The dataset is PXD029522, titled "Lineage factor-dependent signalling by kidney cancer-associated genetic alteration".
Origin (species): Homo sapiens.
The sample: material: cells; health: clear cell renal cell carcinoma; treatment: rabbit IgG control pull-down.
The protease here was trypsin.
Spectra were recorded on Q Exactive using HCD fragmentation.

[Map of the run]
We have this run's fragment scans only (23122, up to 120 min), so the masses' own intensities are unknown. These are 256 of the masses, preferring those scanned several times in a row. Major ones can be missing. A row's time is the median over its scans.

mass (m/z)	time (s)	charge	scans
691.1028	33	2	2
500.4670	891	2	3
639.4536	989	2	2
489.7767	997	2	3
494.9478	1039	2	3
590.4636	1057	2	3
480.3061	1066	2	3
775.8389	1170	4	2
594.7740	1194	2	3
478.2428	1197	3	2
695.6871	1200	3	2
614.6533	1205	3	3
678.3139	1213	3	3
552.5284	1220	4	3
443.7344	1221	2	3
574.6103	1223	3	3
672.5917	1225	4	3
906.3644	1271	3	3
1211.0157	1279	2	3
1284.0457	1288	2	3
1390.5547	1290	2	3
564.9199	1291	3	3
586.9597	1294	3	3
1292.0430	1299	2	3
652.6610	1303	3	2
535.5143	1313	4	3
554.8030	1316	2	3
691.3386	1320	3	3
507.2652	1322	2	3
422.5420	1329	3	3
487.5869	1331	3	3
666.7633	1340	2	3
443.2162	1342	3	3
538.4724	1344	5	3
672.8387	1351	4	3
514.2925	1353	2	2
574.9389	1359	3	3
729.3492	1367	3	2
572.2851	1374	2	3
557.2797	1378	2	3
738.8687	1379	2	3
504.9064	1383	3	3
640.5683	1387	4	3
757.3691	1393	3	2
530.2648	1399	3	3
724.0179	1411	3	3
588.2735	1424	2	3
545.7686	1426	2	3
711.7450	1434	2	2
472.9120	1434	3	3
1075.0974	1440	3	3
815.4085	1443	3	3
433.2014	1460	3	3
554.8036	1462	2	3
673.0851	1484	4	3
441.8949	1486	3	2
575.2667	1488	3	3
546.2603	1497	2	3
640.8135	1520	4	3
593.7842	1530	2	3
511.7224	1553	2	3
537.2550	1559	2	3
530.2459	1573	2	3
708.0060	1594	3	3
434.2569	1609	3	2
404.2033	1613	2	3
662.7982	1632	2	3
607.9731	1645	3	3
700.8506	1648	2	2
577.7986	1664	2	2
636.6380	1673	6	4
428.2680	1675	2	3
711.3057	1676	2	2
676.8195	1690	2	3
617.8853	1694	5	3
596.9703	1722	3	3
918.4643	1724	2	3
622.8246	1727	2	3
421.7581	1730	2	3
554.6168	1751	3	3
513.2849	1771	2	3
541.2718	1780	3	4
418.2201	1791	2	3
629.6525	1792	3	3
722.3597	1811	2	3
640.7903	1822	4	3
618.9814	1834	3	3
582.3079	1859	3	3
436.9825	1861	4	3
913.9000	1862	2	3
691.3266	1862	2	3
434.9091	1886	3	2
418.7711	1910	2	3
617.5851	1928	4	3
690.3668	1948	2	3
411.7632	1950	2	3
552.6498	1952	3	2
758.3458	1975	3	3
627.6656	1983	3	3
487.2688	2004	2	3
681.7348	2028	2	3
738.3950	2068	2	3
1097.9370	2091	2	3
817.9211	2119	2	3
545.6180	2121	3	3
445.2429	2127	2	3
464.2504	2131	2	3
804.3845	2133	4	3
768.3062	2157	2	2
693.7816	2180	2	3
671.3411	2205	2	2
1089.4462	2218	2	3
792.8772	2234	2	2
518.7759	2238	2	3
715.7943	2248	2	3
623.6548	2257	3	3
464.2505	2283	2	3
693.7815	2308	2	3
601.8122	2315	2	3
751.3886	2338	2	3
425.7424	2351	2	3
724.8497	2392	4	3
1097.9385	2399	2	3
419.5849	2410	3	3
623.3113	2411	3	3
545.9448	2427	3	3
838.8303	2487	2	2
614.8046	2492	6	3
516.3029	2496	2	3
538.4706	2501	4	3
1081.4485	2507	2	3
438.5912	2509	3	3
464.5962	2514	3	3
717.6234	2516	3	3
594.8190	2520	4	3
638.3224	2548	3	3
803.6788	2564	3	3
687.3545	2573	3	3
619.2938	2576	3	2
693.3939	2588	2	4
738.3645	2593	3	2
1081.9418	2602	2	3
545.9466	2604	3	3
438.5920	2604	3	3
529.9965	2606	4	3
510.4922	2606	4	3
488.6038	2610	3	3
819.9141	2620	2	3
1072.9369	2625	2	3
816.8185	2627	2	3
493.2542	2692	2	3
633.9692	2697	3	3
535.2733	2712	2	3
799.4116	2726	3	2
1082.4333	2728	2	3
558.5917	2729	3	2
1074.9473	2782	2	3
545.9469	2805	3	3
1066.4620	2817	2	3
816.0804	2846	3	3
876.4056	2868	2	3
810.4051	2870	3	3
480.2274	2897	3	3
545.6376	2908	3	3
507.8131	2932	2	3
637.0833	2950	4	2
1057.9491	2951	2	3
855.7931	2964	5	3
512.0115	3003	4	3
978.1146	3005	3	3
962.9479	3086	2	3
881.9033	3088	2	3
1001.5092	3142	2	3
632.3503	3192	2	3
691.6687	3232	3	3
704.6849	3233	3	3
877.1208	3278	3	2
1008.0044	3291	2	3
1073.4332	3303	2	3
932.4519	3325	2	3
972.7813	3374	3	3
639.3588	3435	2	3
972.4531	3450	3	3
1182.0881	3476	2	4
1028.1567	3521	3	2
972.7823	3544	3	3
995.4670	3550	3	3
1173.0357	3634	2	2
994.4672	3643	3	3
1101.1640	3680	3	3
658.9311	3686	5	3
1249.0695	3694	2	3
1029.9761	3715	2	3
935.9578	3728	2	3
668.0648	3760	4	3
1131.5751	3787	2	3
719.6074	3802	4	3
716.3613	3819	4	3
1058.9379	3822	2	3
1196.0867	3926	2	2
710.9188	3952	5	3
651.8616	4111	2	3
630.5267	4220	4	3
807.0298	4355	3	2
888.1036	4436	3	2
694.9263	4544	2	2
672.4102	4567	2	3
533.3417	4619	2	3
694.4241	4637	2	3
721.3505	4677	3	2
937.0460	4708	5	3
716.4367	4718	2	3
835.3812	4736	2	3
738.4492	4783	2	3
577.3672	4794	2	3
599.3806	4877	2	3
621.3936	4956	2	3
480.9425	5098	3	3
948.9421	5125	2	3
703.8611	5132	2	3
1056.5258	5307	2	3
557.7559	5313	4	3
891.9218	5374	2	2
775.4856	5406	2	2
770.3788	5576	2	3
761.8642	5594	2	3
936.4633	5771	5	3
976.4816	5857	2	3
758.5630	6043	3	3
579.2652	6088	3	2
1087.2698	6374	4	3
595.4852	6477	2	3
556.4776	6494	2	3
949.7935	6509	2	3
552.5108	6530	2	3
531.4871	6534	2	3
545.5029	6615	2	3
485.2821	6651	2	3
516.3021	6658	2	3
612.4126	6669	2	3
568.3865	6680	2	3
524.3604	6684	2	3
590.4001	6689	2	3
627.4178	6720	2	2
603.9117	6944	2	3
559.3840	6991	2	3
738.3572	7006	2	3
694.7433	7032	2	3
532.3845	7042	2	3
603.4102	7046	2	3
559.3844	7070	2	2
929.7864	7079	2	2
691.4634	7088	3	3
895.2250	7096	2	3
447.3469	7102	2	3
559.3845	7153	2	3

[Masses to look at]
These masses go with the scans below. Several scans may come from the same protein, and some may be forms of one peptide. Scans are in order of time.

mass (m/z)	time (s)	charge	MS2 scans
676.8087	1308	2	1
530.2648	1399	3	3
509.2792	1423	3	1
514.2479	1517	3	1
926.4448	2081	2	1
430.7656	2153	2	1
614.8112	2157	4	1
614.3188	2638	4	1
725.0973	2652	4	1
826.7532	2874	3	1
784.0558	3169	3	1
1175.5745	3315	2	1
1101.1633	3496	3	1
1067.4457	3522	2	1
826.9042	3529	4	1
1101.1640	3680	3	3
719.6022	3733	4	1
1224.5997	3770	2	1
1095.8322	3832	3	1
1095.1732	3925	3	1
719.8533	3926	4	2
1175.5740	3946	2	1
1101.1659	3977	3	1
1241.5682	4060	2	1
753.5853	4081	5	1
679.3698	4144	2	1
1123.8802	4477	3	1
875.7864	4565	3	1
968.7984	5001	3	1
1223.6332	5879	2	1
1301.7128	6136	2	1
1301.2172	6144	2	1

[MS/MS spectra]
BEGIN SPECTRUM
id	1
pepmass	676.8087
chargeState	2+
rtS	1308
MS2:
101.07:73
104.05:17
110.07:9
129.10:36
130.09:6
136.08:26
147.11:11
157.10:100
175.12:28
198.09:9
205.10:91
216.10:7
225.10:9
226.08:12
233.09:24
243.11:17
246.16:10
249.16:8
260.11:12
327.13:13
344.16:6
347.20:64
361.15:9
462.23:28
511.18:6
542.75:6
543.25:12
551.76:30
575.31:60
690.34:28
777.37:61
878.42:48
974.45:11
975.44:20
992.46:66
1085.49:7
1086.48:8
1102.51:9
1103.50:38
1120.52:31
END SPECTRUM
Candidate: TMQNTSDLDTAR
Certainty: 0.99
Protein: Junction plakoglobin (JUP, P14923)
What each peak is: Imm-Q at 101.07; Imm-M at 104.05; y1 at 175.12; internal NT-H2O at 198.09; a2 at 205.10; internal NT at 216.10; b2 at 233.09; internal QN at 243.11; y2 at 246.16; internal MQ at 260.11; internal QNT at 344.16; y3 at 347.20; b3 at 361.15; y4 at 462.23; y10-H2O^2 at 551.76; y5 at 575.31; y6 at 690.34; y7 at 777.37; y8 at 878.42; y9-H2O at 974.45; y9-NH3 at 975.44; y9 at 992.46; y10-H2O at 1102.51; y10-NH3 at 1103.50; y10 at 1120.52

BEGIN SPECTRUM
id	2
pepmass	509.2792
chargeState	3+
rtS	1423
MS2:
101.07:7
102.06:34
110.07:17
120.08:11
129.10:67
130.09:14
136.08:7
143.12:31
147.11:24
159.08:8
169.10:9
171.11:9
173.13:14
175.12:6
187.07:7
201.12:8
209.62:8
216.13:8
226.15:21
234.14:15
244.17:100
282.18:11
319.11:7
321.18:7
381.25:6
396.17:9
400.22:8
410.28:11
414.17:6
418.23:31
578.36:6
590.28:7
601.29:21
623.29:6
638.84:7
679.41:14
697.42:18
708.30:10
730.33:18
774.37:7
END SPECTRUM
Candidate: KPALVSTVEGGQDPK
Certainty: 0.99
Protein: Protein RRP5 homolog (PDCD11, Q14690)
What each peak is: Imm-Q at 101.07; Imm-E at 102.06; y1-H2O at 129.10; y1-NH3 at 130.09; y1 at 147.11; b2 at 226.15; y2 at 244.17; internal PAL at 282.18; internal PALV at 381.25; b4 at 410.28; b6-H2O at 578.36; y6 at 601.29; b7-H2O at 679.41; b7 at 697.42; y7 at 730.33

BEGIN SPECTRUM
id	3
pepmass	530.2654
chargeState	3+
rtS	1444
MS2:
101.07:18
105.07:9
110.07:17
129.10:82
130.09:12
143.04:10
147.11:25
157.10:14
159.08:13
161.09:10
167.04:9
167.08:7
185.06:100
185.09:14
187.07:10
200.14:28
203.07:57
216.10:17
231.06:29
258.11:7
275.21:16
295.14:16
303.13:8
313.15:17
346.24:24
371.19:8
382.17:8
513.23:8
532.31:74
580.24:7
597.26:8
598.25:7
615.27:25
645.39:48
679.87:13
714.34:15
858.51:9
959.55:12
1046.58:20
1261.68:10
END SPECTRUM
Candidate: DDPSQSTNVLGEAKK
Certainty: 0.99
Protein: Immunoglobulin G-binding protein A (spa, P38507, Staphylococcus aureus), a common contaminant
What each peak is: Imm-Q at 101.07; y1-H2O at 129.10; y1-NH3 at 130.09; y1 at 147.11; internal PS-CO at 157.10; internal GE-CO at 159.08; internal PS-H2O at 167.08; internal PS at 185.09; internal GE at 187.07; internal AK at 200.14; a2 at 203.07; internal SQ at 216.10; b2 at 231.06; internal GEA at 258.11; y2 at 275.21; internal PSQ-H2O at 295.14; internal SQS at 303.13; internal PSQ at 313.15; y3 at 346.24; internal LGEA at 371.19; y5 at 532.31; internal PSQSTN at 615.27; y6 at 645.39; y13^2 at 679.87; y8 at 858.51; y9 at 959.55; y10 at 1046.58; y12 at 1261.68

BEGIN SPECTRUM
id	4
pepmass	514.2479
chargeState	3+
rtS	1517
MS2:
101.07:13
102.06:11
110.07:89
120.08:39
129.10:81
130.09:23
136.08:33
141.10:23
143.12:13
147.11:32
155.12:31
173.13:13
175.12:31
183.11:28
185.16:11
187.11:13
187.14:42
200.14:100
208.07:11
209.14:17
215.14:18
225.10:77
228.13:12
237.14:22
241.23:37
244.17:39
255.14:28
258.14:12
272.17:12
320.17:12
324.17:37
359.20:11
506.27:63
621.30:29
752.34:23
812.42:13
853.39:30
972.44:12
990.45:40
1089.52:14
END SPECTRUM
Candidate: NISHVHTMDFSPR
Certainty: 0.99
Protein: U3 small nucleolar RNA-associated protein 18 homolog (UTP18, Q9Y5J1)
What each peak is: Imm-H at 110.07; Imm-F at 120.08; y1 at 175.12; a2 at 200.14; internal HV-CO at 209.14; internal SH at 225.10; b2 at 228.13; internal HV at 237.14; y2-NH3 at 255.14; y2 at 272.17; internal SHV at 324.17; y3 at 359.20; y4 at 506.27; y5 at 621.30; y6 at 752.34; y7 at 853.39; y8-H2O at 972.44; y8 at 990.45; y9 at 1089.52

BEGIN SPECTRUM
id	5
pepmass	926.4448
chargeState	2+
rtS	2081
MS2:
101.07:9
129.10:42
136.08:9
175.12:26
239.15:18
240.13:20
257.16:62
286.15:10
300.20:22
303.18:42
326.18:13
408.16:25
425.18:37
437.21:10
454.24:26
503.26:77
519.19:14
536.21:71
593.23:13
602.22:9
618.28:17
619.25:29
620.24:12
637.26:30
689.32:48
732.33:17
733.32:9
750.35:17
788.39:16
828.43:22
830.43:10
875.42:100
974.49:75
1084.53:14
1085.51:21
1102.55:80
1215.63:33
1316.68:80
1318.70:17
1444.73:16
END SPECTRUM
Candidate: KQC[+47.9847]QTLQVSVADAEQR
Certainty: 0.40
Protein: Keratin, type II cytoskeletal 4 (KRT4, P19013) (or a close relative), a common contaminant, if the peptide is right
What each peak is: Imm-Q at 101.07; y1 at 175.12; b2-H2O at 239.15; b2-NH3 at 240.13; b2 at 257.16; y2-NH3 at 286.15; y2 at 303.18; b3 at 408.16; y4 at 503.26; b4-NH3 at 519.19; b4 at 536.21; y5 at 618.28; b5-H2O at 619.25; b5 at 637.26; y6 at 689.32; b6-H2O at 732.33; b6-NH3 at 733.32; b6 at 750.35; y7 at 788.39; y8 at 875.42; y9 at 974.49; y10-H2O at 1084.53; y10-NH3 at 1085.51; y10 at 1102.55; y11 at 1215.63; y12 at 1316.68; y13 at 1444.73

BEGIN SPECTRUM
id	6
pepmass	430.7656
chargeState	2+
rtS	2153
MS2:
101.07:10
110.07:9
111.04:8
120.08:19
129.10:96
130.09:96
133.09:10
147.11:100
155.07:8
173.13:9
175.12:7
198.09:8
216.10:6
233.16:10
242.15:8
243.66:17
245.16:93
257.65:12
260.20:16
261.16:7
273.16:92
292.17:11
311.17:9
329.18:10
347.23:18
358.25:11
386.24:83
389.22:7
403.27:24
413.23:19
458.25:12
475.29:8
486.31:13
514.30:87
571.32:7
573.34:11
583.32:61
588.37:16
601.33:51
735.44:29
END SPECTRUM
Candidate: KQ[Deamidated]KQSLK
Certainty: 0.85
Protein: MAPK/MAK/MRK overlapping kinase (MOK, Q9UQ07)
What each peak is: Imm-Q at 101.07; y1-H2O at 129.10; y1-NH3 at 130.09; y1 at 147.11; internal QS-H2O at 198.09; internal QS at 216.10; b4^2 at 257.65; y2 at 260.20; b5-H2O^2 at 292.17; internal QSL-H2O at 311.17; internal QSL at 329.18; y3 at 347.23; a3 at 358.25; b3 at 386.24; y4 at 475.29; a4 at 486.31; b4 at 514.30; a5 at 573.34; b5-H2O at 583.32; b5 at 601.33

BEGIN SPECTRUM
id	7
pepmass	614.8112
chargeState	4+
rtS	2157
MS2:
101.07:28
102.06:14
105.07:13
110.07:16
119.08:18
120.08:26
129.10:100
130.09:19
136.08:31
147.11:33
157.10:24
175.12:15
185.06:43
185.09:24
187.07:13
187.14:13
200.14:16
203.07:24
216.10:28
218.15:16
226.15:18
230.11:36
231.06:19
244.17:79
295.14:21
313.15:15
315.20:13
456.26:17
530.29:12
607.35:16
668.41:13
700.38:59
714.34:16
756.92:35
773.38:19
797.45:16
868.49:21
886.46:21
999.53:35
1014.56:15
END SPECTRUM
Candidate: DDPSQSTNVLGEAKKLNESQAPK
Certainty: 0.99
Protein: Immunoglobulin G-binding protein A (spa, P38507, Staphylococcus aureus), a common contaminant
What each peak is: Imm-Q at 101.07; Imm-E at 102.06; y1-H2O at 129.10; y1-NH3 at 130.09; y1 at 147.11; a2 at 203.07; y2-H2O at 226.15; b2 at 231.06; y2 at 244.17; internal PSQ-H2O at 295.14; internal PSQ at 313.15; y3 at 315.20; y5 at 530.29; y11^2 at 607.35; y13^2 at 700.38; y14^2 at 756.92; y7 at 773.38; y15-H2O^2 at 797.45; y8 at 886.46; y9 at 1014.56

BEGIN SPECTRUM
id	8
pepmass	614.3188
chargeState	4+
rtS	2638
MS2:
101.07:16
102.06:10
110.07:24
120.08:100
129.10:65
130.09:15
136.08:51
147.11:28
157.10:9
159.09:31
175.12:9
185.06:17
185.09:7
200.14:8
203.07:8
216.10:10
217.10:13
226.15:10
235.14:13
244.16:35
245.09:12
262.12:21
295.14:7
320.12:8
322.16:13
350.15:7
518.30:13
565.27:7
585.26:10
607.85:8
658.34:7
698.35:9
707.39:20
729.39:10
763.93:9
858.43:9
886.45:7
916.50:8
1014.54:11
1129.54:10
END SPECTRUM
Candidate: DDPSQSANLLAEAKKLNESQAPK
Certainty: 0.90
Protein: Immunoglobulin G-binding protein A (spa, P38507, Staphylococcus aureus), a common contaminant
What each peak is: Imm-Q at 101.07; Imm-E at 102.06; y1-H2O at 129.10; y1-NH3 at 130.09; y1 at 147.11; a2 at 203.07; y2-H2O at 226.15; y2 at 244.16; y13^2 at 707.39; y14^2 at 763.93; y8 at 886.45

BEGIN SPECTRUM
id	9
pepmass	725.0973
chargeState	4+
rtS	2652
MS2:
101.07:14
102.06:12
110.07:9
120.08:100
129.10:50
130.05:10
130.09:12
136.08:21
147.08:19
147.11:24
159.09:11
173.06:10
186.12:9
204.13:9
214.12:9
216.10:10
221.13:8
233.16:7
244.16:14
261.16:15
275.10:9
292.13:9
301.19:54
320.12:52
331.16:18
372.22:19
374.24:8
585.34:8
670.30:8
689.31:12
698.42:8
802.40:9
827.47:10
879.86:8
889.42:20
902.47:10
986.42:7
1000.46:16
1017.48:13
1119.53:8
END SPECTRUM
Candidate: N[Deamidated]HKEEMSQLTGQN[Deamidated]SGDVNVEINVAPGK
Certainty: 0.35
Other possibilities: N[Deamidated]HKEEMSQLTGQ[Deamidated]NSGDVNVEINVAPGK (confidence 0.10); N[Deamidated]HKEEMSQ[Deamidated]LTGQNSGDVNVEINVAPGK (confidence 0.10); NHKEEMSQLTGQ[Deamidated]N[Deamidated]SGDVNVEINVAPGK (confidence 0.05)
Protein: Keratin, type I cytoskeletal 9 (KRT9, P35527) (or a close relative), a common contaminant, if the peptide is right
What each peak is, taking the likeliest candidate: Imm-Q at 101.07; Imm-E at 102.06; Imm-H at 110.07; y1-H2O at 129.10; y1-NH3 at 130.09; y1 at 147.11; y2-H2O at 186.12; y2 at 204.13; y3 at 301.19; y4 at 372.22; y6 at 585.34; y7 at 698.42; b16^2 at 879.86; b18^2 at 986.42

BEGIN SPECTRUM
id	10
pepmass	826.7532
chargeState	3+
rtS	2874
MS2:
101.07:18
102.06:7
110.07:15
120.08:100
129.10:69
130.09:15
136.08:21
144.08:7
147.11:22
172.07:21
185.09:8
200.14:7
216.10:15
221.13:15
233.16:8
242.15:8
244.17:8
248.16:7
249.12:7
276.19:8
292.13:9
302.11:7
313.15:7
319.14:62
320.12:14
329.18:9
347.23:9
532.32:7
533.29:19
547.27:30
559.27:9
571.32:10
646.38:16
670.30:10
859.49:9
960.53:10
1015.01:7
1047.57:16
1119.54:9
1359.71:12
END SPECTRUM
Candidate: NGFIQSLKDDPSQSTN[Deamidated]VLGEAKK selected as M+1
Certainty: 0.55
Other possibilities: N[Deamidated]GFIQSLKDDPSQSTN[Deamidated]VLGEAKK (confidence 0.15); NGFIQ[Deamidated]SLKDDPSQSTN[Deamidated]VLGEAKK (confidence 0.15)
Protein: Immunoglobulin G-binding protein A (spa, P38507, Staphylococcus aureus), a common contaminant
What each peak is, taking the likeliest candidate: Imm-Q at 101.07; Imm-E at 102.06; Imm-F at 120.08; y1-H2O at 129.10; y1-NH3 at 130.09; a2 at 144.08; y1 at 147.11; b2 at 172.07; internal PS at 185.09; internal AK at 200.14; internal QS at 216.10; internal IQ at 242.15; internal PSQ at 313.15; b3 at 319.14; internal IQS at 329.18; y5 at 532.32; y8 at 859.49; y9 at 960.53; y19-NH3^2 at 1015.01; y10 at 1047.57; y13 at 1359.71

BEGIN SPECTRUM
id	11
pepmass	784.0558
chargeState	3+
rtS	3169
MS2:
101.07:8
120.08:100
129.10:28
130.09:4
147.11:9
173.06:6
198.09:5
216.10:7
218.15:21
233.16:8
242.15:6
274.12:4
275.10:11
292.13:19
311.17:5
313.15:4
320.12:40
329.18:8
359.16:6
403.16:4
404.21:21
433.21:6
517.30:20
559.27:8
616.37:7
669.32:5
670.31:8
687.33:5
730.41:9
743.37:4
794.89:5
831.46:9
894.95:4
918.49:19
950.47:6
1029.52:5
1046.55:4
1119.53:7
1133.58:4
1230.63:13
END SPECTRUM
Candidate: N[Deamidated]GFIQSLKDDPSQSTNVLGEAK selected as M+1
Certainty: 0.90
Protein: Immunoglobulin G-binding protein A (spa, P38507, Staphylococcus aureus), a common contaminant
What each peak is: Imm-Q at 101.07; Imm-F at 120.08; y1-H2O at 129.10; y1-NH3 at 130.09; y1 at 147.11; b2 at 173.06; internal QS-H2O at 198.09; internal QS at 216.10; y2 at 218.15; internal IQ at 242.15; a3 at 292.13; internal PSQ at 313.15; b3 at 320.12; y3-H2O at 329.18; internal KDD at 359.16; y4 at 404.21; b4 at 433.21; y5 at 517.30; y6 at 616.37; y7 at 730.41; b7-H2O at 743.37; y15^2 at 794.89; y8 at 831.46; y17^2 at 894.95; y9 at 918.49; y18-NH3^2 at 950.47; y10-NH3 at 1029.52; y10 at 1046.55; b10 at 1119.53; y11 at 1133.58; y12 at 1230.63

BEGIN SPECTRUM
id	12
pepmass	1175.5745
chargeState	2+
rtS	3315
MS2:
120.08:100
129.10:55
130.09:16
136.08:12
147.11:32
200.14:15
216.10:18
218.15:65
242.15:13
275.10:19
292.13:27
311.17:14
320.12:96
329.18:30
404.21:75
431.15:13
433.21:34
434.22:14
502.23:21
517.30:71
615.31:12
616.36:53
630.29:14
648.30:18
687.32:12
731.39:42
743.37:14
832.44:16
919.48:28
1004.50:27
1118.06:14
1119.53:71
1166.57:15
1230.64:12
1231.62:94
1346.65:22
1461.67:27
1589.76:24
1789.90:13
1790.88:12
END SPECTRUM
Candidate: N[Deamidated]GFIQSLKDDPSQSTN[Deamidated]VLGEAK
Certainty: 0.99
Protein: Immunoglobulin G-binding protein A (spa, P38507, Staphylococcus aureus), a common contaminant
What each peak is: Imm-F at 120.08; y1-H2O at 129.10; y1-NH3 at 130.09; y1 at 147.11; y2-H2O at 200.14; internal QS at 216.10; y2 at 218.15; internal IQ at 242.15; a3 at 292.13; b3 at 320.12; y3-H2O at 329.18; y4 at 404.21; b4 at 433.21; y5 at 517.30; y6 at 616.36; b6-H2O at 630.29; b6 at 648.30; y7 at 731.39; b7-H2O at 743.37; y8 at 832.44; y9 at 919.48; b9 at 1004.50; y21^2 at 1118.06; b10 at 1119.53; parent-H2O^2 at 1166.57; y12 at 1231.62; y13 at 1346.65; y14 at 1461.67; y15 at 1589.76

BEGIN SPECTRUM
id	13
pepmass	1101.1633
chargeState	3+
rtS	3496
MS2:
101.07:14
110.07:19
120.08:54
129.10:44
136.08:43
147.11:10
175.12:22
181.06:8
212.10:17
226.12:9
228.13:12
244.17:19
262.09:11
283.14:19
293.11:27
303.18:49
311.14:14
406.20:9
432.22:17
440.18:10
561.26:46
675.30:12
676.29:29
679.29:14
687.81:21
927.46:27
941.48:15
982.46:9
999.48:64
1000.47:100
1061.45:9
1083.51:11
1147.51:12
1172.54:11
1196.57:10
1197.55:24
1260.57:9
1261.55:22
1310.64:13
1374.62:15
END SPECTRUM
Candidate: ADNNFNKEQQNAFYEILNM[Oxidation]PNLN[Deamidated]EEQR selected as M+1
Certainty: 0.75
Protein: Immunoglobulin G-binding protein A (spa, P38507, Staphylococcus aureus), a common contaminant, if the peptide is right
What each peak is: Imm-Q at 101.07; Imm-F at 120.08; Imm-Y at 136.08; y1 at 175.12; internal PN at 212.10; internal LN at 228.13; internal NM[Oxidation] at 262.09; internal FY-CO at 283.14; internal YE at 293.11; y2 at 303.18; internal FY at 311.14; internal YEI at 406.20; y3 at 432.22; internal FYE at 440.18; y4 at 561.26; y5 at 676.29; b12-NH3^2 at 679.29; b12^2 at 687.81; y8-H2O at 982.46; y8 at 1000.47; b9 at 1061.45; y9-CH4SO at 1083.51; y9 at 1147.51; y10-CH4SO at 1197.55; y10 at 1261.55; y11-CH4SO at 1310.64

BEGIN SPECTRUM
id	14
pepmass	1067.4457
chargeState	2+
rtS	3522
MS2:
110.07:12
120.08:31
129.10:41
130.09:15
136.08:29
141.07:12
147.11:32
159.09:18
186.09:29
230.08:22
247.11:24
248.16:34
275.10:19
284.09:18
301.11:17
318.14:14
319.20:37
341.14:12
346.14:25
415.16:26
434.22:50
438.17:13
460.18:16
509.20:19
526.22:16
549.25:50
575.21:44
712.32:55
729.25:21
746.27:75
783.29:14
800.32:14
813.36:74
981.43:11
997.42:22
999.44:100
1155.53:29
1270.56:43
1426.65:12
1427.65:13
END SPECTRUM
Candidate: Q[Deamidated]YANDN[Deamidated]GVDGVWTYDDATK
Certainty: 0.65
Other possibilities: QYAN[Deamidated]DN[Deamidated]GVDGVWTYDDATK (confidence 0.15); Q[Deamidated]YANDNGVDGVWTYDDATK selected as M+1 (confidence 0.10)
Protein: Immunoglobulin G-binding protein G (spg, P06654, Streptococcus sp.), a common contaminant
What each peak is, taking the likeliest candidate: y1-H2O at 129.10; y1-NH3 at 130.09; Imm-Y at 136.08; y1 at 147.11; Imm-W at 159.09; internal AN at 186.09; internal ND at 230.08; y2 at 248.16; b2-H2O at 275.10; internal AND at 301.11; y3 at 319.20; b3-H2O at 346.14; y4 at 434.22; b4-H2O at 460.18; y5 at 549.25; b5-H2O at 575.21; y6 at 712.32; y7 at 813.36; y8-H2O at 981.43; y8 at 999.44; y10 at 1155.53; y11 at 1270.56; y13 at 1426.65; y13 iso1 at 1427.65

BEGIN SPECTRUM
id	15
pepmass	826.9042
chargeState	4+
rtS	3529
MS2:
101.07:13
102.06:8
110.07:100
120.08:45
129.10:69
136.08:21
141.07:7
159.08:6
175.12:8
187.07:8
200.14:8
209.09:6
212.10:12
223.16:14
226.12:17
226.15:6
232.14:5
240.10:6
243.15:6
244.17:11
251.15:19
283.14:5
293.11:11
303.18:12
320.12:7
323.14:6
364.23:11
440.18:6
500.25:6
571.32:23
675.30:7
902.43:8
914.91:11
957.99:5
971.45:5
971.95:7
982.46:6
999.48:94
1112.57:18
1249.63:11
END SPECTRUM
Candidate: ADNKFN[Deamidated]KEQQNAFYEILHLPNLNEEQR selected as M+1
Certainty: 0.65
Other possibilities: ADNKFNKEQ[Deamidated]QNAFYEILHLPNLNEEQR selected as M+1 (confidence 0.15)
Protein: Immunoglobulin G-binding protein A (spa, P38507, Staphylococcus aureus), a common contaminant, if the peptide is right
What each peak is, taking the likeliest candidate: Imm-Q at 101.07; Imm-E at 102.06; Imm-H at 110.07; Imm-F at 120.08; Imm-Y at 136.08; a2 at 159.08; y1 at 175.12; b2 at 187.07; internal PN at 212.10; internal LH-CO at 223.16; internal LH at 251.15; internal YE at 293.11; y2 at 303.18; internal ILH at 364.23; internal FYE at 440.18; y8^2 at 500.25; y5 at 675.30; y7 at 902.43; b15^2 at 914.91; y15^2 at 957.99; b16^2 at 971.45; b16^2 iso1 at 971.95; y8-NH3 at 982.46; y8 at 999.48; y9 at 1112.57; y10 at 1249.63

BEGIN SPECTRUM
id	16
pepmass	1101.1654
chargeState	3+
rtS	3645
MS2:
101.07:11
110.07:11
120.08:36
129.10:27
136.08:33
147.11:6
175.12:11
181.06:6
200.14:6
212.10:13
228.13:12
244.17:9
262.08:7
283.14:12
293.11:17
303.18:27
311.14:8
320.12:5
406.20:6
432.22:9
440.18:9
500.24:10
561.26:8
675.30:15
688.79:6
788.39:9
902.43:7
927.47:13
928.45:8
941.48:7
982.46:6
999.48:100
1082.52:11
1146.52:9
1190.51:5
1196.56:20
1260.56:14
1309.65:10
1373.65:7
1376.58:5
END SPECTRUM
Candidate: ADNN[Deamidated]FNKEQQN[Deamidated]AFYEILNM[Oxidation]PNLNEEQR
Certainty: 0.20
Other possibilities: ADNNFN[Deamidated]KEQQN[Deamidated]AFYEILNM[Oxidation]PNLNEEQR (confidence 0.20); ADN[Deamidated]NFNKEQQN[Deamidated]AFYEILNM[Oxidation]PNLNEEQR (confidence 0.20); ADNNFNKEQQ[Deamidated]N[Deamidated]AFYEILNM[Oxidation]PNLNEEQR (confidence 0.05)
Protein: Immunoglobulin G-binding protein A (spa, P38507, Staphylococcus aureus), a common contaminant, if the peptide is right
What each peak is, taking the likeliest candidate: Imm-Q at 101.07; Imm-F at 120.08; Imm-Y at 136.08; y1 at 175.12; internal LN-CO at 200.14; internal PN at 212.10; internal LN at 228.13; internal NM[Oxidation] at 262.08; internal FY-CO at 283.14; internal YE at 293.11; y2 at 303.18; internal FY at 311.14; internal YEI at 406.20; y3 at 432.22; internal FYE at 440.18; y8^2 at 500.24; y4 at 561.26; y5 at 675.30; b12^2 at 688.79; y6 at 788.39; y7 at 902.43; y8-NH3 at 982.46; y8 at 999.48; y9-CH4SO at 1082.52; y9 at 1146.52; b10 at 1190.51; y10-CH4SO at 1196.56; y10 at 1260.56; y11-CH4SO at 1309.65; y11 at 1373.65; b12 at 1376.58

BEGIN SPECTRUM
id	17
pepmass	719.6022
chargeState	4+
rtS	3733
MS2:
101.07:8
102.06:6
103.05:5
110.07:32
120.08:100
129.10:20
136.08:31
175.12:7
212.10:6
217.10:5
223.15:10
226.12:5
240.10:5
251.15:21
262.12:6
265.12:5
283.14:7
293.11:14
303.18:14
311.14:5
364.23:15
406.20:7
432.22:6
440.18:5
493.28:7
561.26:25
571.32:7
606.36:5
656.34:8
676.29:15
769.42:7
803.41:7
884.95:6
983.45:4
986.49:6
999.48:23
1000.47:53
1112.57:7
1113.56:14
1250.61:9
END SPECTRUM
Candidate: FNKEQQNAFYEILHLPNLN[Deamidated]EEQR
Certainty: 0.98
Protein: Immunoglobulin G-binding protein A (spa, P38507, Staphylococcus aureus), a common contaminant
What each peak is: Imm-Q at 101.07; Imm-E at 102.06; Imm-H at 110.07; Imm-F at 120.08; Imm-Y at 136.08; y1 at 175.12; internal PN at 212.10; internal LH-CO at 223.15; internal LH at 251.15; b2 at 262.12; internal YE-CO at 265.12; internal FY-CO at 283.14; internal YE at 293.11; y2 at 303.18; internal FY at 311.14; internal ILH at 364.23; internal YEI at 406.20; y3 at 432.22; internal FYE at 440.18; internal EILH at 493.28; y4 at 561.26; y5 at 676.29; y13^2 at 803.41; y14^2 at 884.95; y8 at 1000.47; y9 at 1113.56; y10 at 1250.61

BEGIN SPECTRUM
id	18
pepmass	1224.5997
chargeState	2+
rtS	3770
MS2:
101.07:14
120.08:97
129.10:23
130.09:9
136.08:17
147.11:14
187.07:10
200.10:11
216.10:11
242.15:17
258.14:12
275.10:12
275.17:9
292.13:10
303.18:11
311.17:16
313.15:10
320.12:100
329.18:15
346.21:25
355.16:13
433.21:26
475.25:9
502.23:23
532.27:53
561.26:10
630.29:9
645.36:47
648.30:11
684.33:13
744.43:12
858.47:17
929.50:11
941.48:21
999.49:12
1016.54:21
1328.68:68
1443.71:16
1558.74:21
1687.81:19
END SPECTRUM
Candidate: N[Deamidated]GFIQSLKDDPSQSANVLGEAQK selected as M+1
Certainty: 0.90
Protein: Immunoglobulin G-binding protein A (spa, P38507, Staphylococcus aureus), a common contaminant
What each peak is: Imm-Q at 101.07; Imm-F at 120.08; y1-H2O at 129.10; y1-NH3 at 130.09; y1 at 147.11; internal GE at 187.07; internal AQ at 200.10; internal QS at 216.10; internal IQ at 242.15; y2-NH3 at 258.14; y2 at 275.17; a3 at 292.13; internal PSQ at 313.15; b3 at 320.12; y3-NH3 at 329.18; y3 at 346.21; b4 at 433.21; y4 at 475.25; y5 at 532.27; b5 at 561.26; b6-H2O at 630.29; y6 at 645.36; b6 at 648.30; y7 at 744.43; y8 at 858.47; y9 at 929.50; y19-NH3^2 at 999.49; y10 at 1016.54; y13 at 1328.68; y14 at 1443.71; y15 at 1558.74

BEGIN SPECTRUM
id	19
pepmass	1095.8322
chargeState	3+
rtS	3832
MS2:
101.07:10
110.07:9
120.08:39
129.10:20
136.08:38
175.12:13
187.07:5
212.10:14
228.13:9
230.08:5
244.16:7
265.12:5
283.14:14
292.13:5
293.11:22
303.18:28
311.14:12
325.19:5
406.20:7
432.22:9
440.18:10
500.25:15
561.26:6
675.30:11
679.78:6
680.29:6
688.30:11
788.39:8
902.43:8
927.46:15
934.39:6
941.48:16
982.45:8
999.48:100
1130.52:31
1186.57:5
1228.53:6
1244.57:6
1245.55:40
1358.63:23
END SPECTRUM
Candidate: ADNN[Deamidated]FNKEQQNAFYEILN[Deamidated]MPNLNEEQR
Certainty: 0.30
Other possibilities: ADN[Deamidated]NFNKEQQNAFYEILN[Deamidated]MPNLNEEQR (confidence 0.30); ADNNFN[Deamidated]KEQQNAFYEILN[Deamidated]MPNLNEEQR (confidence 0.25)
Protein: Immunoglobulin G-binding protein A (spa, P38507, Staphylococcus aureus), a common contaminant
What each peak is, taking the likeliest candidate: Imm-Q at 101.07; Imm-F at 120.08; Imm-Y at 136.08; y1 at 175.12; b2 at 187.07; internal PN at 212.10; internal NL at 228.13; internal DN at 230.08; internal YE-CO at 265.12; internal FY-CO at 283.14; internal YE at 293.11; y2 at 303.18; internal FY at 311.14; internal PNL at 325.19; internal YEI at 406.20; y3 at 432.22; internal FYE at 440.18; y8^2 at 500.25; y4 at 561.26; y5 at 675.30; b12-NH3^2 at 679.78; b12-NH3^2 iso1 at 680.29; b12^2 at 688.30; y6 at 788.39; y7 at 902.43; b8 at 934.39; y8-NH3 at 982.45; y8 at 999.48; y9 at 1130.52; y10-NH3 at 1228.53; y10 at 1245.55; y11 at 1358.63

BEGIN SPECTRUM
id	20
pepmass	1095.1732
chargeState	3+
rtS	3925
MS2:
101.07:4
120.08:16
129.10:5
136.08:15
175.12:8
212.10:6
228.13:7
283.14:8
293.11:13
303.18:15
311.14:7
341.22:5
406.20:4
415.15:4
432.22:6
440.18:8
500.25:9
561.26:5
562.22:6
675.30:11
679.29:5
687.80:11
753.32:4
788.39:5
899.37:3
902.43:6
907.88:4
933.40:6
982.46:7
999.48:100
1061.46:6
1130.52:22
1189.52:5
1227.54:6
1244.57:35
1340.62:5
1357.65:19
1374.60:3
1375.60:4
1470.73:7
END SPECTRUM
Candidate: ADNNFNKEQQNAFYEILNMPNLNEEQR
Certainty: 0.99
Protein: Immunoglobulin G-binding protein A (spa, P38507, Staphylococcus aureus), a common contaminant
What each peak is: Imm-Q at 101.07; Imm-F at 120.08; Imm-Y at 136.08; y1 at 175.12; internal PN at 212.10; internal LN at 228.13; internal FY-CO at 283.14; internal YE at 293.11; y2 at 303.18; internal FY at 311.14; internal ILN at 341.22; internal YEI at 406.20; b4 at 415.15; y3 at 432.22; internal FYE at 440.18; y8^2 at 500.25; y4 at 561.26; b5 at 562.22; y5 at 675.30; b12-NH3^2 at 679.29; b12^2 at 687.80; y6 at 788.39; y7 at 902.43; b8 at 933.40; y8-NH3 at 982.46; y8 at 999.48; b9 at 1061.46; y9 at 1130.52; b10 at 1189.52; y10-NH3 at 1227.54; y10 at 1244.57; y11-NH3 at 1340.62; y11 at 1357.65; b12 at 1374.60; b12 iso1 at 1375.60; y12 at 1470.73

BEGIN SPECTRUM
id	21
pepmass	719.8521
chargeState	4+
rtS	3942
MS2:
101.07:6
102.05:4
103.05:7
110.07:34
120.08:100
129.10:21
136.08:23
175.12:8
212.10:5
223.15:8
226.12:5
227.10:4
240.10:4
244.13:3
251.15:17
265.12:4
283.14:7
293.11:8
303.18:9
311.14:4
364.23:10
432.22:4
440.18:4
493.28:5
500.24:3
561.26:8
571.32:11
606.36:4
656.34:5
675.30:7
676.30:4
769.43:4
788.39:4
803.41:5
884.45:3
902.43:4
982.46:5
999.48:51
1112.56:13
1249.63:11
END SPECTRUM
Candidate: FN[Deamidated]KEQQN[Deamidated]AFYEILHLPNLNEEQR
Certainty: 0.35
Other possibilities: FN[Deamidated]KEQQNAFYEILHLPNLNEEQR selected as M+1 (confidence 0.15); FNKEQQ[Deamidated]N[Deamidated]AFYEILHLPNLNEEQR (confidence 0.10); FN[Deamidated]KEQQ[Deamidated]NAFYEILHLPNLNEEQR (confidence 0.10)
Protein: Immunoglobulin G-binding protein A (spa, P38507, Staphylococcus aureus), a common contaminant, if the peptide is right
What each peak is, taking the likeliest candidate: Imm-Q at 101.07; Imm-E at 102.05; Imm-H at 110.07; Imm-F at 120.08; Imm-Y at 136.08; y1 at 175.12; internal PN at 212.10; internal LH-CO at 223.15; internal N[Deamidated]K at 244.13; internal LH at 251.15; internal YE-CO at 265.12; internal FY-CO at 283.14; internal YE at 293.11; y2 at 303.18; internal FY at 311.14; internal ILH at 364.23; y3 at 432.22; internal EILH at 493.28; y8^2 at 500.24; y4 at 561.26; y5 at 675.30; y6 at 788.39; y14^2 at 884.45; y7 at 902.43; y8-NH3 at 982.46; y8 at 999.48; y9 at 1112.56; y10 at 1249.63

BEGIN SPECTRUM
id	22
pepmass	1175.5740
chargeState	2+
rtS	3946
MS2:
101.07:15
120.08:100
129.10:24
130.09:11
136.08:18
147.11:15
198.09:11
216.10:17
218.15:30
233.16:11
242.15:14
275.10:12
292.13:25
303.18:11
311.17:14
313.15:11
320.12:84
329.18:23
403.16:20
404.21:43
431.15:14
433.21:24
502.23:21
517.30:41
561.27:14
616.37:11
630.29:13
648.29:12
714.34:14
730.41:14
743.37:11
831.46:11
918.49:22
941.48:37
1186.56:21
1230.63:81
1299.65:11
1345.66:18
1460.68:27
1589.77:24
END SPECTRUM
Candidate: N[Deamidated]GFIQSLKDDPSQSTNVLGEAK selected as M+1
Certainty: 0.90
Protein: Immunoglobulin G-binding protein A (spa, P38507, Staphylococcus aureus), a common contaminant
What each peak is: Imm-Q at 101.07; Imm-F at 120.08; y1-H2O at 129.10; y1-NH3 at 130.09; y1 at 147.11; internal QS-H2O at 198.09; internal QS at 216.10; y2 at 218.15; internal IQ at 242.15; a3 at 292.13; internal PSQ at 313.15; b3 at 320.12; y3-H2O at 329.18; y4 at 404.21; b4 at 433.21; y5 at 517.30; b5 at 561.27; b6-H2O at 630.29; b6 at 648.29; y7 at 730.41; b7-H2O at 743.37; y8 at 831.46; y9 at 918.49; y12 at 1230.63; y13 at 1345.66; y14 at 1460.68

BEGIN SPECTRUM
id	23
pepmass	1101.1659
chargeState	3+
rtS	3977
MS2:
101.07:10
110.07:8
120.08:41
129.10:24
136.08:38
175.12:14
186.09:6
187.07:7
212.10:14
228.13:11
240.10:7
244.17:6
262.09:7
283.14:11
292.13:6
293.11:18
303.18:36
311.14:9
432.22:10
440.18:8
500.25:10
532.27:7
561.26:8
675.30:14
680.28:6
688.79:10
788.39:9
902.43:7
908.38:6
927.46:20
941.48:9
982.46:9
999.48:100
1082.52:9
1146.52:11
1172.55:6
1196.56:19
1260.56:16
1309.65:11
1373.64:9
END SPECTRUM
Candidate: ADNN[Deamidated]FN[Deamidated]KEQQNAFYEILNM[Oxidation]PNLNEEQR
Certainty: 0.10
Other possibilities: ADN[Deamidated]N[Deamidated]FNKEQQNAFYEILNM[Oxidation]PNLNEEQR (confidence 0.10); ADNN[Deamidated]FNKEQQN[Deamidated]AFYEILNM[Oxidation]PNLNEEQR (confidence 0.10); ADN[Deamidated]NFN[Deamidated]KEQQNAFYEILNM[Oxidation]PNLNEEQR (confidence 0.10)
Protein: Immunoglobulin G-binding protein A (spa, P38507, Staphylococcus aureus), a common contaminant, if the peptide is right
What each peak is, taking the likeliest candidate: Imm-Q at 101.07; Imm-F at 120.08; Imm-Y at 136.08; y1 at 175.12; internal NA at 186.09; b2 at 187.07; internal PN at 212.10; internal LN at 228.13; internal NM[Oxidation] at 262.09; internal FY-CO at 283.14; internal YE at 293.11; y2 at 303.18; internal FY at 311.14; y3 at 432.22; y8^2 at 500.25; y4 at 561.26; y5 at 675.30; b12-NH3^2 at 680.28; b12^2 at 688.79; y6 at 788.39; y7 at 902.43; b15^2 at 908.38; y8-NH3 at 982.46; y8 at 999.48; y9-CH4SO at 1082.52; y9 at 1146.52; y10-CH4SO at 1196.56; y10 at 1260.56; y11-CH4SO at 1309.65; y11 at 1373.64

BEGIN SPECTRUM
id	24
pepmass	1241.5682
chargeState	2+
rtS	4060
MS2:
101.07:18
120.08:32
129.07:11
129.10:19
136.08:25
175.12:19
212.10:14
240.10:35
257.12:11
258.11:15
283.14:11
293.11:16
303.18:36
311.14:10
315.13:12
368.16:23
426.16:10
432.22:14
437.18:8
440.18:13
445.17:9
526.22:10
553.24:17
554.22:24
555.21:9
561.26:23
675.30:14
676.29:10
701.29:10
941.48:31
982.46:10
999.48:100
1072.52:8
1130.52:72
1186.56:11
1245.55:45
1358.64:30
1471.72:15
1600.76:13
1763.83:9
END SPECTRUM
Candidate: EQQNAFYEILN[Deamidated]MPNLNEEQR selected as M+1
Certainty: 0.70
Other possibilities: EQQN[Deamidated]AFYEILN[Deamidated]MPNLNEEQR (confidence 0.15)
Protein: Immunoglobulin G-binding protein A (spa, P38507, Staphylococcus aureus), a common contaminant
What each peak is, taking the likeliest candidate: Imm-Q at 101.07; Imm-F at 120.08; Imm-Y at 136.08; y1 at 175.12; internal PN at 212.10; b2-H2O at 240.10; internal QQ at 257.12; b2 at 258.11; internal FY-CO at 283.14; internal YE at 293.11; y2 at 303.18; internal FY at 311.14; b3-H2O at 368.16; y3 at 432.22; internal FYE at 440.18; b5-H2O at 553.24; b5-NH3 at 554.22; y4 at 561.26; y5 at 675.30; b6-NH3 at 701.29; y8-NH3 at 982.46; y8 at 999.48; y9 at 1130.52; y10 at 1245.55; y11 at 1358.64; y12 at 1471.72; y13 at 1600.76; y14 at 1763.83

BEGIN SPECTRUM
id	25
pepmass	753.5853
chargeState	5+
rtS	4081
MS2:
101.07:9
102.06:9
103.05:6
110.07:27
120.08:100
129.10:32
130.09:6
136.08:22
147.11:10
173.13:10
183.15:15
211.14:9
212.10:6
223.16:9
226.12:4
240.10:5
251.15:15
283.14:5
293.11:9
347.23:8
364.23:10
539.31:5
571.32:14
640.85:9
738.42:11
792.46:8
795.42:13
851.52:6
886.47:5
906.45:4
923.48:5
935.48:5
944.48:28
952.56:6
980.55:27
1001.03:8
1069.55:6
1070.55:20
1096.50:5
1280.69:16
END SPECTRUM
Candidate: FN[Deamidated]KEQQNAFYEILHLPNLNEEQRN[Deamidated]GFIQSLK
Certainty: 0.15
Other possibilities: FNKEQQN[Deamidated]AFYEILHLPNLNEEQRN[Deamidated]GFIQSLK (confidence 0.15); FNKEQQNAFYEILHLPNLNEEQ[Deamidated]RNGFIQSLK selected as M+1 (confidence 0.10)
Protein: Immunoglobulin G-binding protein A (spa, P38507, Staphylococcus aureus), a common contaminant, if the peptide is right
What each peak is, taking the likeliest candidate: Imm-Q at 101.07; Imm-E at 102.06; Imm-H at 110.07; Imm-F at 120.08; y1-H2O at 129.10; y1-NH3 at 130.09; Imm-Y at 136.08; y1 at 147.11; internal LP-CO at 183.15; internal LP at 211.14; internal PN at 212.10; internal LH-CO at 223.16; internal LH at 251.15; internal YE at 293.11; y3 at 347.23; internal ILH at 364.23; y7 at 792.46; y16-H2O^2 at 935.48; y16^2 at 944.48; y17^2 at 1001.03; y18^2 at 1069.55

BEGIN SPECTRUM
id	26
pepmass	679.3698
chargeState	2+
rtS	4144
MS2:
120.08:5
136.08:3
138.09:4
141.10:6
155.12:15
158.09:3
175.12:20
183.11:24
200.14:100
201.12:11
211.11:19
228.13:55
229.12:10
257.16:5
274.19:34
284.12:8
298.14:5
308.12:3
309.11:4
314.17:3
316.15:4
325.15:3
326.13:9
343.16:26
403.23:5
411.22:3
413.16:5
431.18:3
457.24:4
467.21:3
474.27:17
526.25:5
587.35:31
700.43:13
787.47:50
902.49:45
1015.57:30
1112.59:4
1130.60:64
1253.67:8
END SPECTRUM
Candidate: NLDLDSIIAEVR
Certainty: 0.99
Protein: Keratin, type II cytoskeletal 4 (KRT4, P19013) (or a close relative), a common contaminant
What each peak is: y1-NH3 at 158.09; y1 at 175.12; internal SI-H2O at 183.11; a2 at 200.14; internal SI at 201.12; b2-NH3 at 211.11; b2 at 228.13; internal LD at 229.12; y2-NH3 at 257.16; y2 at 274.19; internal LDS-H2O at 298.14; internal IAE at 314.17; internal LDS at 316.15; b3-H2O at 325.15; b3-NH3 at 326.13; b3 at 343.16; y3 at 403.23; internal DLDS at 431.18; y4-NH3 at 457.24; y4 at 474.27; y5 at 587.35; y6 at 700.43; y7 at 787.47; y8 at 902.49; y9 at 1015.57; y10-H2O at 1112.59; y10 at 1130.60

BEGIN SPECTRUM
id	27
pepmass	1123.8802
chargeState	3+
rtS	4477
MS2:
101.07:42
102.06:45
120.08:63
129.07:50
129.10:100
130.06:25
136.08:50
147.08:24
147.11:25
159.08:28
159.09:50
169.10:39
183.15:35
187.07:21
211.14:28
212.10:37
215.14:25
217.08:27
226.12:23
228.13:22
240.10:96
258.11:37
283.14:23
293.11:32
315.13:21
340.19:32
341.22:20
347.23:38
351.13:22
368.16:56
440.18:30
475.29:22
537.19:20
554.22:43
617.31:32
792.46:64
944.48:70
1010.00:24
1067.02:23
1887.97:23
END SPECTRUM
Candidate: EQQNAFYEILNMPNLNEEQRN[Deamidated]GFIQSLK selected as M+1
Certainty: 0.65
Other possibilities: EQQN[Deamidated]AFYEILNMPNLNEEQRN[Deamidated]GFIQSLK (confidence 0.20)
Protein: Immunoglobulin G-binding protein A (spa, P38507, Staphylococcus aureus), a common contaminant
What each peak is, taking the likeliest candidate: Imm-Q at 101.07; a1 at 102.06; Imm-F at 120.08; y1-H2O at 129.10; Imm-Y at 136.08; y1 at 147.11; internal PN at 212.10; internal LN at 228.13; b2-H2O at 240.10; b2 at 258.11; internal YE at 293.11; internal ILN at 341.22; y3 at 347.23; b3-H2O at 368.16; internal FYE at 440.18; y4 at 475.29; b5-NH3 at 554.22; y7 at 792.46; y16^2 at 944.48; y17^2 at 1010.00; y18^2 at 1067.02; y16 at 1887.97

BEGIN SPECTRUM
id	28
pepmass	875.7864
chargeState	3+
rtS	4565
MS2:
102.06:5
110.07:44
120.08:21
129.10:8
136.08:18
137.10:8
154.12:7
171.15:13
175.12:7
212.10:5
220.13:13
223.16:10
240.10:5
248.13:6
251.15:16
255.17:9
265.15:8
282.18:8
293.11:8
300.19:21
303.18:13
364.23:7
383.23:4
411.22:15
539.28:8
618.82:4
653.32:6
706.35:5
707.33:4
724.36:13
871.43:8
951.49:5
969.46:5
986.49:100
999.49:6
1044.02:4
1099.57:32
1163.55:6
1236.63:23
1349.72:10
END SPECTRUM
Candidate: VVAASTREM[Oxidation]AMLIAQALQ[Deamidated]TIN[Deamidated]YGR
Certainty: 0.15
Other possibilities: VVAASTREMAM[Oxidation]LIAQ[Deamidated]ALQTIN[Deamidated]YGR (confidence 0.15); VVAASTREM[Oxidation]AMLIAQ[Deamidated]ALQTIN[Deamidated]YGR (confidence 0.10)
Protein: Inositol monophosphatase 2 (IMPA2, O14732), if the peptide is right
What each peak is, taking the likeliest candidate: Imm-E at 102.06; Imm-Y at 136.08; a2 at 171.15; y1 at 175.12; y11^2 at 618.82; y6-H2O at 706.35; y6-NH3 at 707.33; y6 at 724.36; b18^2 at 951.49; y19^2 at 1099.57; b11 at 1163.55; y11 at 1236.63; y12 at 1349.72

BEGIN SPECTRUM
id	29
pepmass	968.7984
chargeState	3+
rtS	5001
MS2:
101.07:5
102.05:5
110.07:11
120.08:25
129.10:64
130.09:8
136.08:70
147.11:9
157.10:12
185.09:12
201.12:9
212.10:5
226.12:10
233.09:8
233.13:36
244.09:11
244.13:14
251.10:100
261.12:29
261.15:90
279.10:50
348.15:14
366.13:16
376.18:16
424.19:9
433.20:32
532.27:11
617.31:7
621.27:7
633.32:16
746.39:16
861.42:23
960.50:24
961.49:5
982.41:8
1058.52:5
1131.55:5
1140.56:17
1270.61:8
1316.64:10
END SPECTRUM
Candidate: N[Deamidated]YSPYYNTIDDLKDQIVDLTVGN[Deamidated]NK
Certainty: 0.95
Protein: Keratin, type I cytoskeletal 9 (KRT9, P35527) (or a close relative), a common contaminant
What each peak is: Imm-Q at 101.07; y1-H2O at 129.10; y1-NH3 at 130.09; Imm-Y at 136.08; y1 at 147.11; internal VG at 157.10; internal SP at 185.09; internal TV at 201.12; internal PY-CO at 233.13; internal DQ at 244.09; y2-NH3 at 244.13; a2 at 251.10; internal PY at 261.12; y2 at 261.15; b2 at 279.10; internal YSP at 348.15; b3 at 366.13; y3 at 376.18; internal PYY at 424.19; y4 at 433.20; y5 at 532.27; y6 at 633.32; y7 at 746.39; y8 at 861.42; y9 at 960.50; y19^2 at 1058.52; y20-NH3^2 at 1131.55; y12 at 1316.64

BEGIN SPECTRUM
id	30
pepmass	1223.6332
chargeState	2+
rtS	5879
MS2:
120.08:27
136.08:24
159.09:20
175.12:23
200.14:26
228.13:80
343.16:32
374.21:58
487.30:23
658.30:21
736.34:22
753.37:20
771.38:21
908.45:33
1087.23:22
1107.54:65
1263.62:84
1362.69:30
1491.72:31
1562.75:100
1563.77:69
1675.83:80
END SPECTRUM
Against scan 26, the neutral mass is about 1088.53 Da heavier. Recurring here: scan 26's b2, b3 and y1.
Candidate: NLDLDSIIAEVRAQYEEIAQR
Certainty: 0.99
Protein: Keratin, type II cytoskeletal 4 (KRT4, P19013) (or a close relative), a common contaminant
What each peak is: Imm-Y at 136.08; y1 at 175.12; a2 at 200.14; b2 at 228.13; b3 at 343.16; y3 at 374.21; y4 at 487.30; b6 at 658.30; b7-H2O at 753.37; b7 at 771.38; y7 at 908.45; y9 at 1107.54

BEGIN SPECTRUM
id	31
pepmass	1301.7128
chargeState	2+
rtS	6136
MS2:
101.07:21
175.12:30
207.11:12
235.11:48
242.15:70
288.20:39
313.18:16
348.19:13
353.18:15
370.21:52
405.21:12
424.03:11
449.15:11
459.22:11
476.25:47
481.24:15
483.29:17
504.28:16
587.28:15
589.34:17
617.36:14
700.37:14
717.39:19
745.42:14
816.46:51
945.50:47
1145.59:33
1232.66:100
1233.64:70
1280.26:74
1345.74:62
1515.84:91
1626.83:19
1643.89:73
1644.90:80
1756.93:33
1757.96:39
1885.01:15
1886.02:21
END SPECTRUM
Candidate: YALQLQQIQ[Deamidated]GLISSIEAQLSELR
Certainty: 0.70
Other possibilities: YALQLQQIQGLISSIEAQLSELR selected as M+1 (confidence 0.20)
Protein: Keratin, type I cytoskeletal 13 (KRT13, P13646) (or a close relative), a common contaminant
What each peak is, taking the likeliest candidate: Imm-Q at 101.07; y1 at 175.12; a2 at 207.11; b2 at 235.11; internal LQ at 242.15; y2 at 288.20; internal ALQ at 313.18; b3 at 348.19; internal QLQ at 370.21; b4-NH3 at 459.22; b4 at 476.25; internal LQLQ at 483.29; y4 at 504.28; b5 at 589.34; y5 at 617.36; b6-NH3 at 700.37; b6 at 717.39; y6 at 745.42; y7 at 816.46; y8 at 945.50; y11 at 1232.66; y12 at 1345.74; y14 at 1515.84; y16 at 1757.96; y17 at 1886.02

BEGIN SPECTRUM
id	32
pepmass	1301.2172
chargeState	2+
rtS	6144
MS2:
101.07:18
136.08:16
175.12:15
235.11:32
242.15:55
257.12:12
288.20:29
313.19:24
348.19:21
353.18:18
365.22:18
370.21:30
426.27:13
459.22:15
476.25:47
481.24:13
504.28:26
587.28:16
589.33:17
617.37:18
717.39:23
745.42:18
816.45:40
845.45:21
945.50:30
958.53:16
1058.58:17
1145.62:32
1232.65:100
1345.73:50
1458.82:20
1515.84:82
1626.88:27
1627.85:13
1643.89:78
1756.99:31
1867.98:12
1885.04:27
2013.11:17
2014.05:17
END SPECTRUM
Candidate: YALQLQQIQGLISSIEAQLSELR
Certainty: 0.99
Protein: Keratin, type I cytoskeletal 13 (KRT13, P13646) (or a close relative), a common contaminant
What each peak is: Imm-Q at 101.07; Imm-Y at 136.08; y1 at 175.12; b2 at 235.11; internal LQ at 242.15; internal QQ at 257.12; y2 at 288.20; internal ALQ at 313.19; b3 at 348.19; internal QLQ at 370.21; internal ALQL at 426.27; b4-NH3 at 459.22; b4 at 476.25; y4 at 504.28; b5 at 589.33; y5 at 617.37; b6 at 717.39; y6 at 745.42; y7 at 816.45; b7 at 845.45; y8 at 945.50; b8 at 958.53; y9 at 1058.58; y10 at 1145.62; y11 at 1232.65; y12 at 1345.73; y13 at 1458.82; y14 at 1515.84; y15-NH3 at 1626.88; y15 at 1643.89; y16 at 1756.99; y17 at 1885.04; y18 at 2013.11

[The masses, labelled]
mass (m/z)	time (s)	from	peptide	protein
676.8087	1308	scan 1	TMQNTSDLDTAR	JUP
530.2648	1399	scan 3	DDPSQSTNVLGEAKK	spa of Staphylococcus aureus, a contaminant
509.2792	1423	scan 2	KPALVSTVEGGQDPK	PDCD11
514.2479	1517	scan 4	NISHVHTMDFSPR	UTP18
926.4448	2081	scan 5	KQC[+47.9847]QTLQVSVADAEQR (only a guess)	KRT4 (or a close relative), a contaminant, if the peptide is right
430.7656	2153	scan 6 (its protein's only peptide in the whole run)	KQ[Deamidated]KQSLK	MOK (rests on one peptide)
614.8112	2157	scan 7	DDPSQSTNVLGEAKKLNESQAPK	spa of Staphylococcus aureus, a contaminant
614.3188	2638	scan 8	DDPSQSANLLAEAKKLNESQAPK	spa of Staphylococcus aureus, a contaminant
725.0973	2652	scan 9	N[Deamidated]HKEEMSQLTGQN[Deamidated]SGDVNVEINVAPGK (only a guess)	KRT9 (or a close relative), a contaminant, if the peptide is right
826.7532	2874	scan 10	NGFIQSLKDDPSQSTN[Deamidated]VLGEAKK selected as M+1 (modification uncertain)	spa of Staphylococcus aureus, a contaminant
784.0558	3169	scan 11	N[Deamidated]GFIQSLKDDPSQSTNVLGEAK selected as M+1	spa of Staphylococcus aureus, a contaminant
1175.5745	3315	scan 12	N[Deamidated]GFIQSLKDDPSQSTN[Deamidated]VLGEAK	spa of Staphylococcus aureus, a contaminant
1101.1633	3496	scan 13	ADNNFNKEQQNAFYEILNM[Oxidation]PNLN[Deamidated]EEQR selected as M+1 (uncertain)	spa of Staphylococcus aureus, a contaminant, if the peptide is right
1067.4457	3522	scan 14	Q[Deamidated]YANDN[Deamidated]GVDGVWTYDDATK (modification uncertain)	spg of Streptococcus sp., a contaminant
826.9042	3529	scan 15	ADNKFN[Deamidated]KEQQNAFYEILHLPNLNEEQR selected as M+1 (uncertain)	spa of Staphylococcus aureus, a contaminant, if the peptide is right
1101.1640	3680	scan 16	ADNN[Deamidated]FNKEQQN[Deamidated]AFYEILNM[Oxidation]PNLNEEQR (only a guess)	spa of Staphylococcus aureus, a contaminant, if the peptide is right
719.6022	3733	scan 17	FNKEQQNAFYEILHLPNLN[Deamidated]EEQR	spa of Staphylococcus aureus, a contaminant
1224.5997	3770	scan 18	N[Deamidated]GFIQSLKDDPSQSANVLGEAQK selected as M+1	spa of Staphylococcus aureus, a contaminant
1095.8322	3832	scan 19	ADNN[Deamidated]FNKEQQNAFYEILN[Deamidated]MPNLNEEQR (site uncertain)	spa of Staphylococcus aureus, a contaminant
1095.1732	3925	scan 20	ADNNFNKEQQNAFYEILNMPNLNEEQR	spa of Staphylococcus aureus, a contaminant
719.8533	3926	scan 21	FN[Deamidated]KEQQN[Deamidated]AFYEILHLPNLNEEQR (only a guess)	spa of Staphylococcus aureus, a contaminant, if the peptide is right
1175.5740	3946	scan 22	N[Deamidated]GFIQSLKDDPSQSTNVLGEAK selected as M+1	spa of Staphylococcus aureus, a contaminant
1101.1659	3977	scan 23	ADNN[Deamidated]FN[Deamidated]KEQQNAFYEILNM[Oxidation]PNLNEEQR (only a guess)	spa of Staphylococcus aureus, a contaminant, if the peptide is right
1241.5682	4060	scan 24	EQQNAFYEILN[Deamidated]MPNLNEEQR selected as M+1 (uncertain)	spa of Staphylococcus aureus, a contaminant
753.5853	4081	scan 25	FN[Deamidated]KEQQNAFYEILHLPNLNEEQRN[Deamidated]GFIQSLK (only a guess)	spa of Staphylococcus aureus, a contaminant, if the peptide is right
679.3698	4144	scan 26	NLDLDSIIAEVR	KRT4 (or a close relative), a contaminant
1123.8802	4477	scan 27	EQQNAFYEILNMPNLNEEQRN[Deamidated]GFIQSLK selected as M+1 (uncertain)	spa of Staphylococcus aureus, a contaminant
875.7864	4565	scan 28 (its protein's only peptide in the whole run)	VVAASTREM[Oxidation]AMLIAQALQ[Deamidated]TIN[Deamidated]YGR (only a guess)	IMPA2, if the peptide is right (rests on one peptide)
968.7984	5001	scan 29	N[Deamidated]YSPYYNTIDDLKDQIVDLTVGN[Deamidated]NK	KRT9 (or a close relative), a contaminant
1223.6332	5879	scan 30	NLDLDSIIAEVRAQYEEIAQR	KRT4 (or a close relative), a contaminant
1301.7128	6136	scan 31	YALQLQQIQ[Deamidated]GLISSIEAQLSELR (uncertain)	KRT13 (or a close relative), a contaminant
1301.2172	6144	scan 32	YALQLQQIQGLISSIEAQLSELR	KRT13 (or a close relative), a contaminant

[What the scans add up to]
- Scans 3, 7, 8, 10, 11, 12, 17, 18, 19, 20, 22, 24 and 27: 10 peptides of Immunoglobulin G-binding protein A (spa, P38507, Staphylococcus aureus), a common contaminant. These scans cover residues 62-84, 123-211 and 216-238 of its 508 residues. Scans 13, 15, 16, 21, 23 and 25 may belong here too.
- Scans 26 and 30: 2 peptides of Keratin, type II cytoskeletal 4 (KRT4, P19013), a common contaminant. These scans cover residues 301-321 of its 520 residues. 1 of the peptides could also come from a close relative. Scan 5 may belong here too.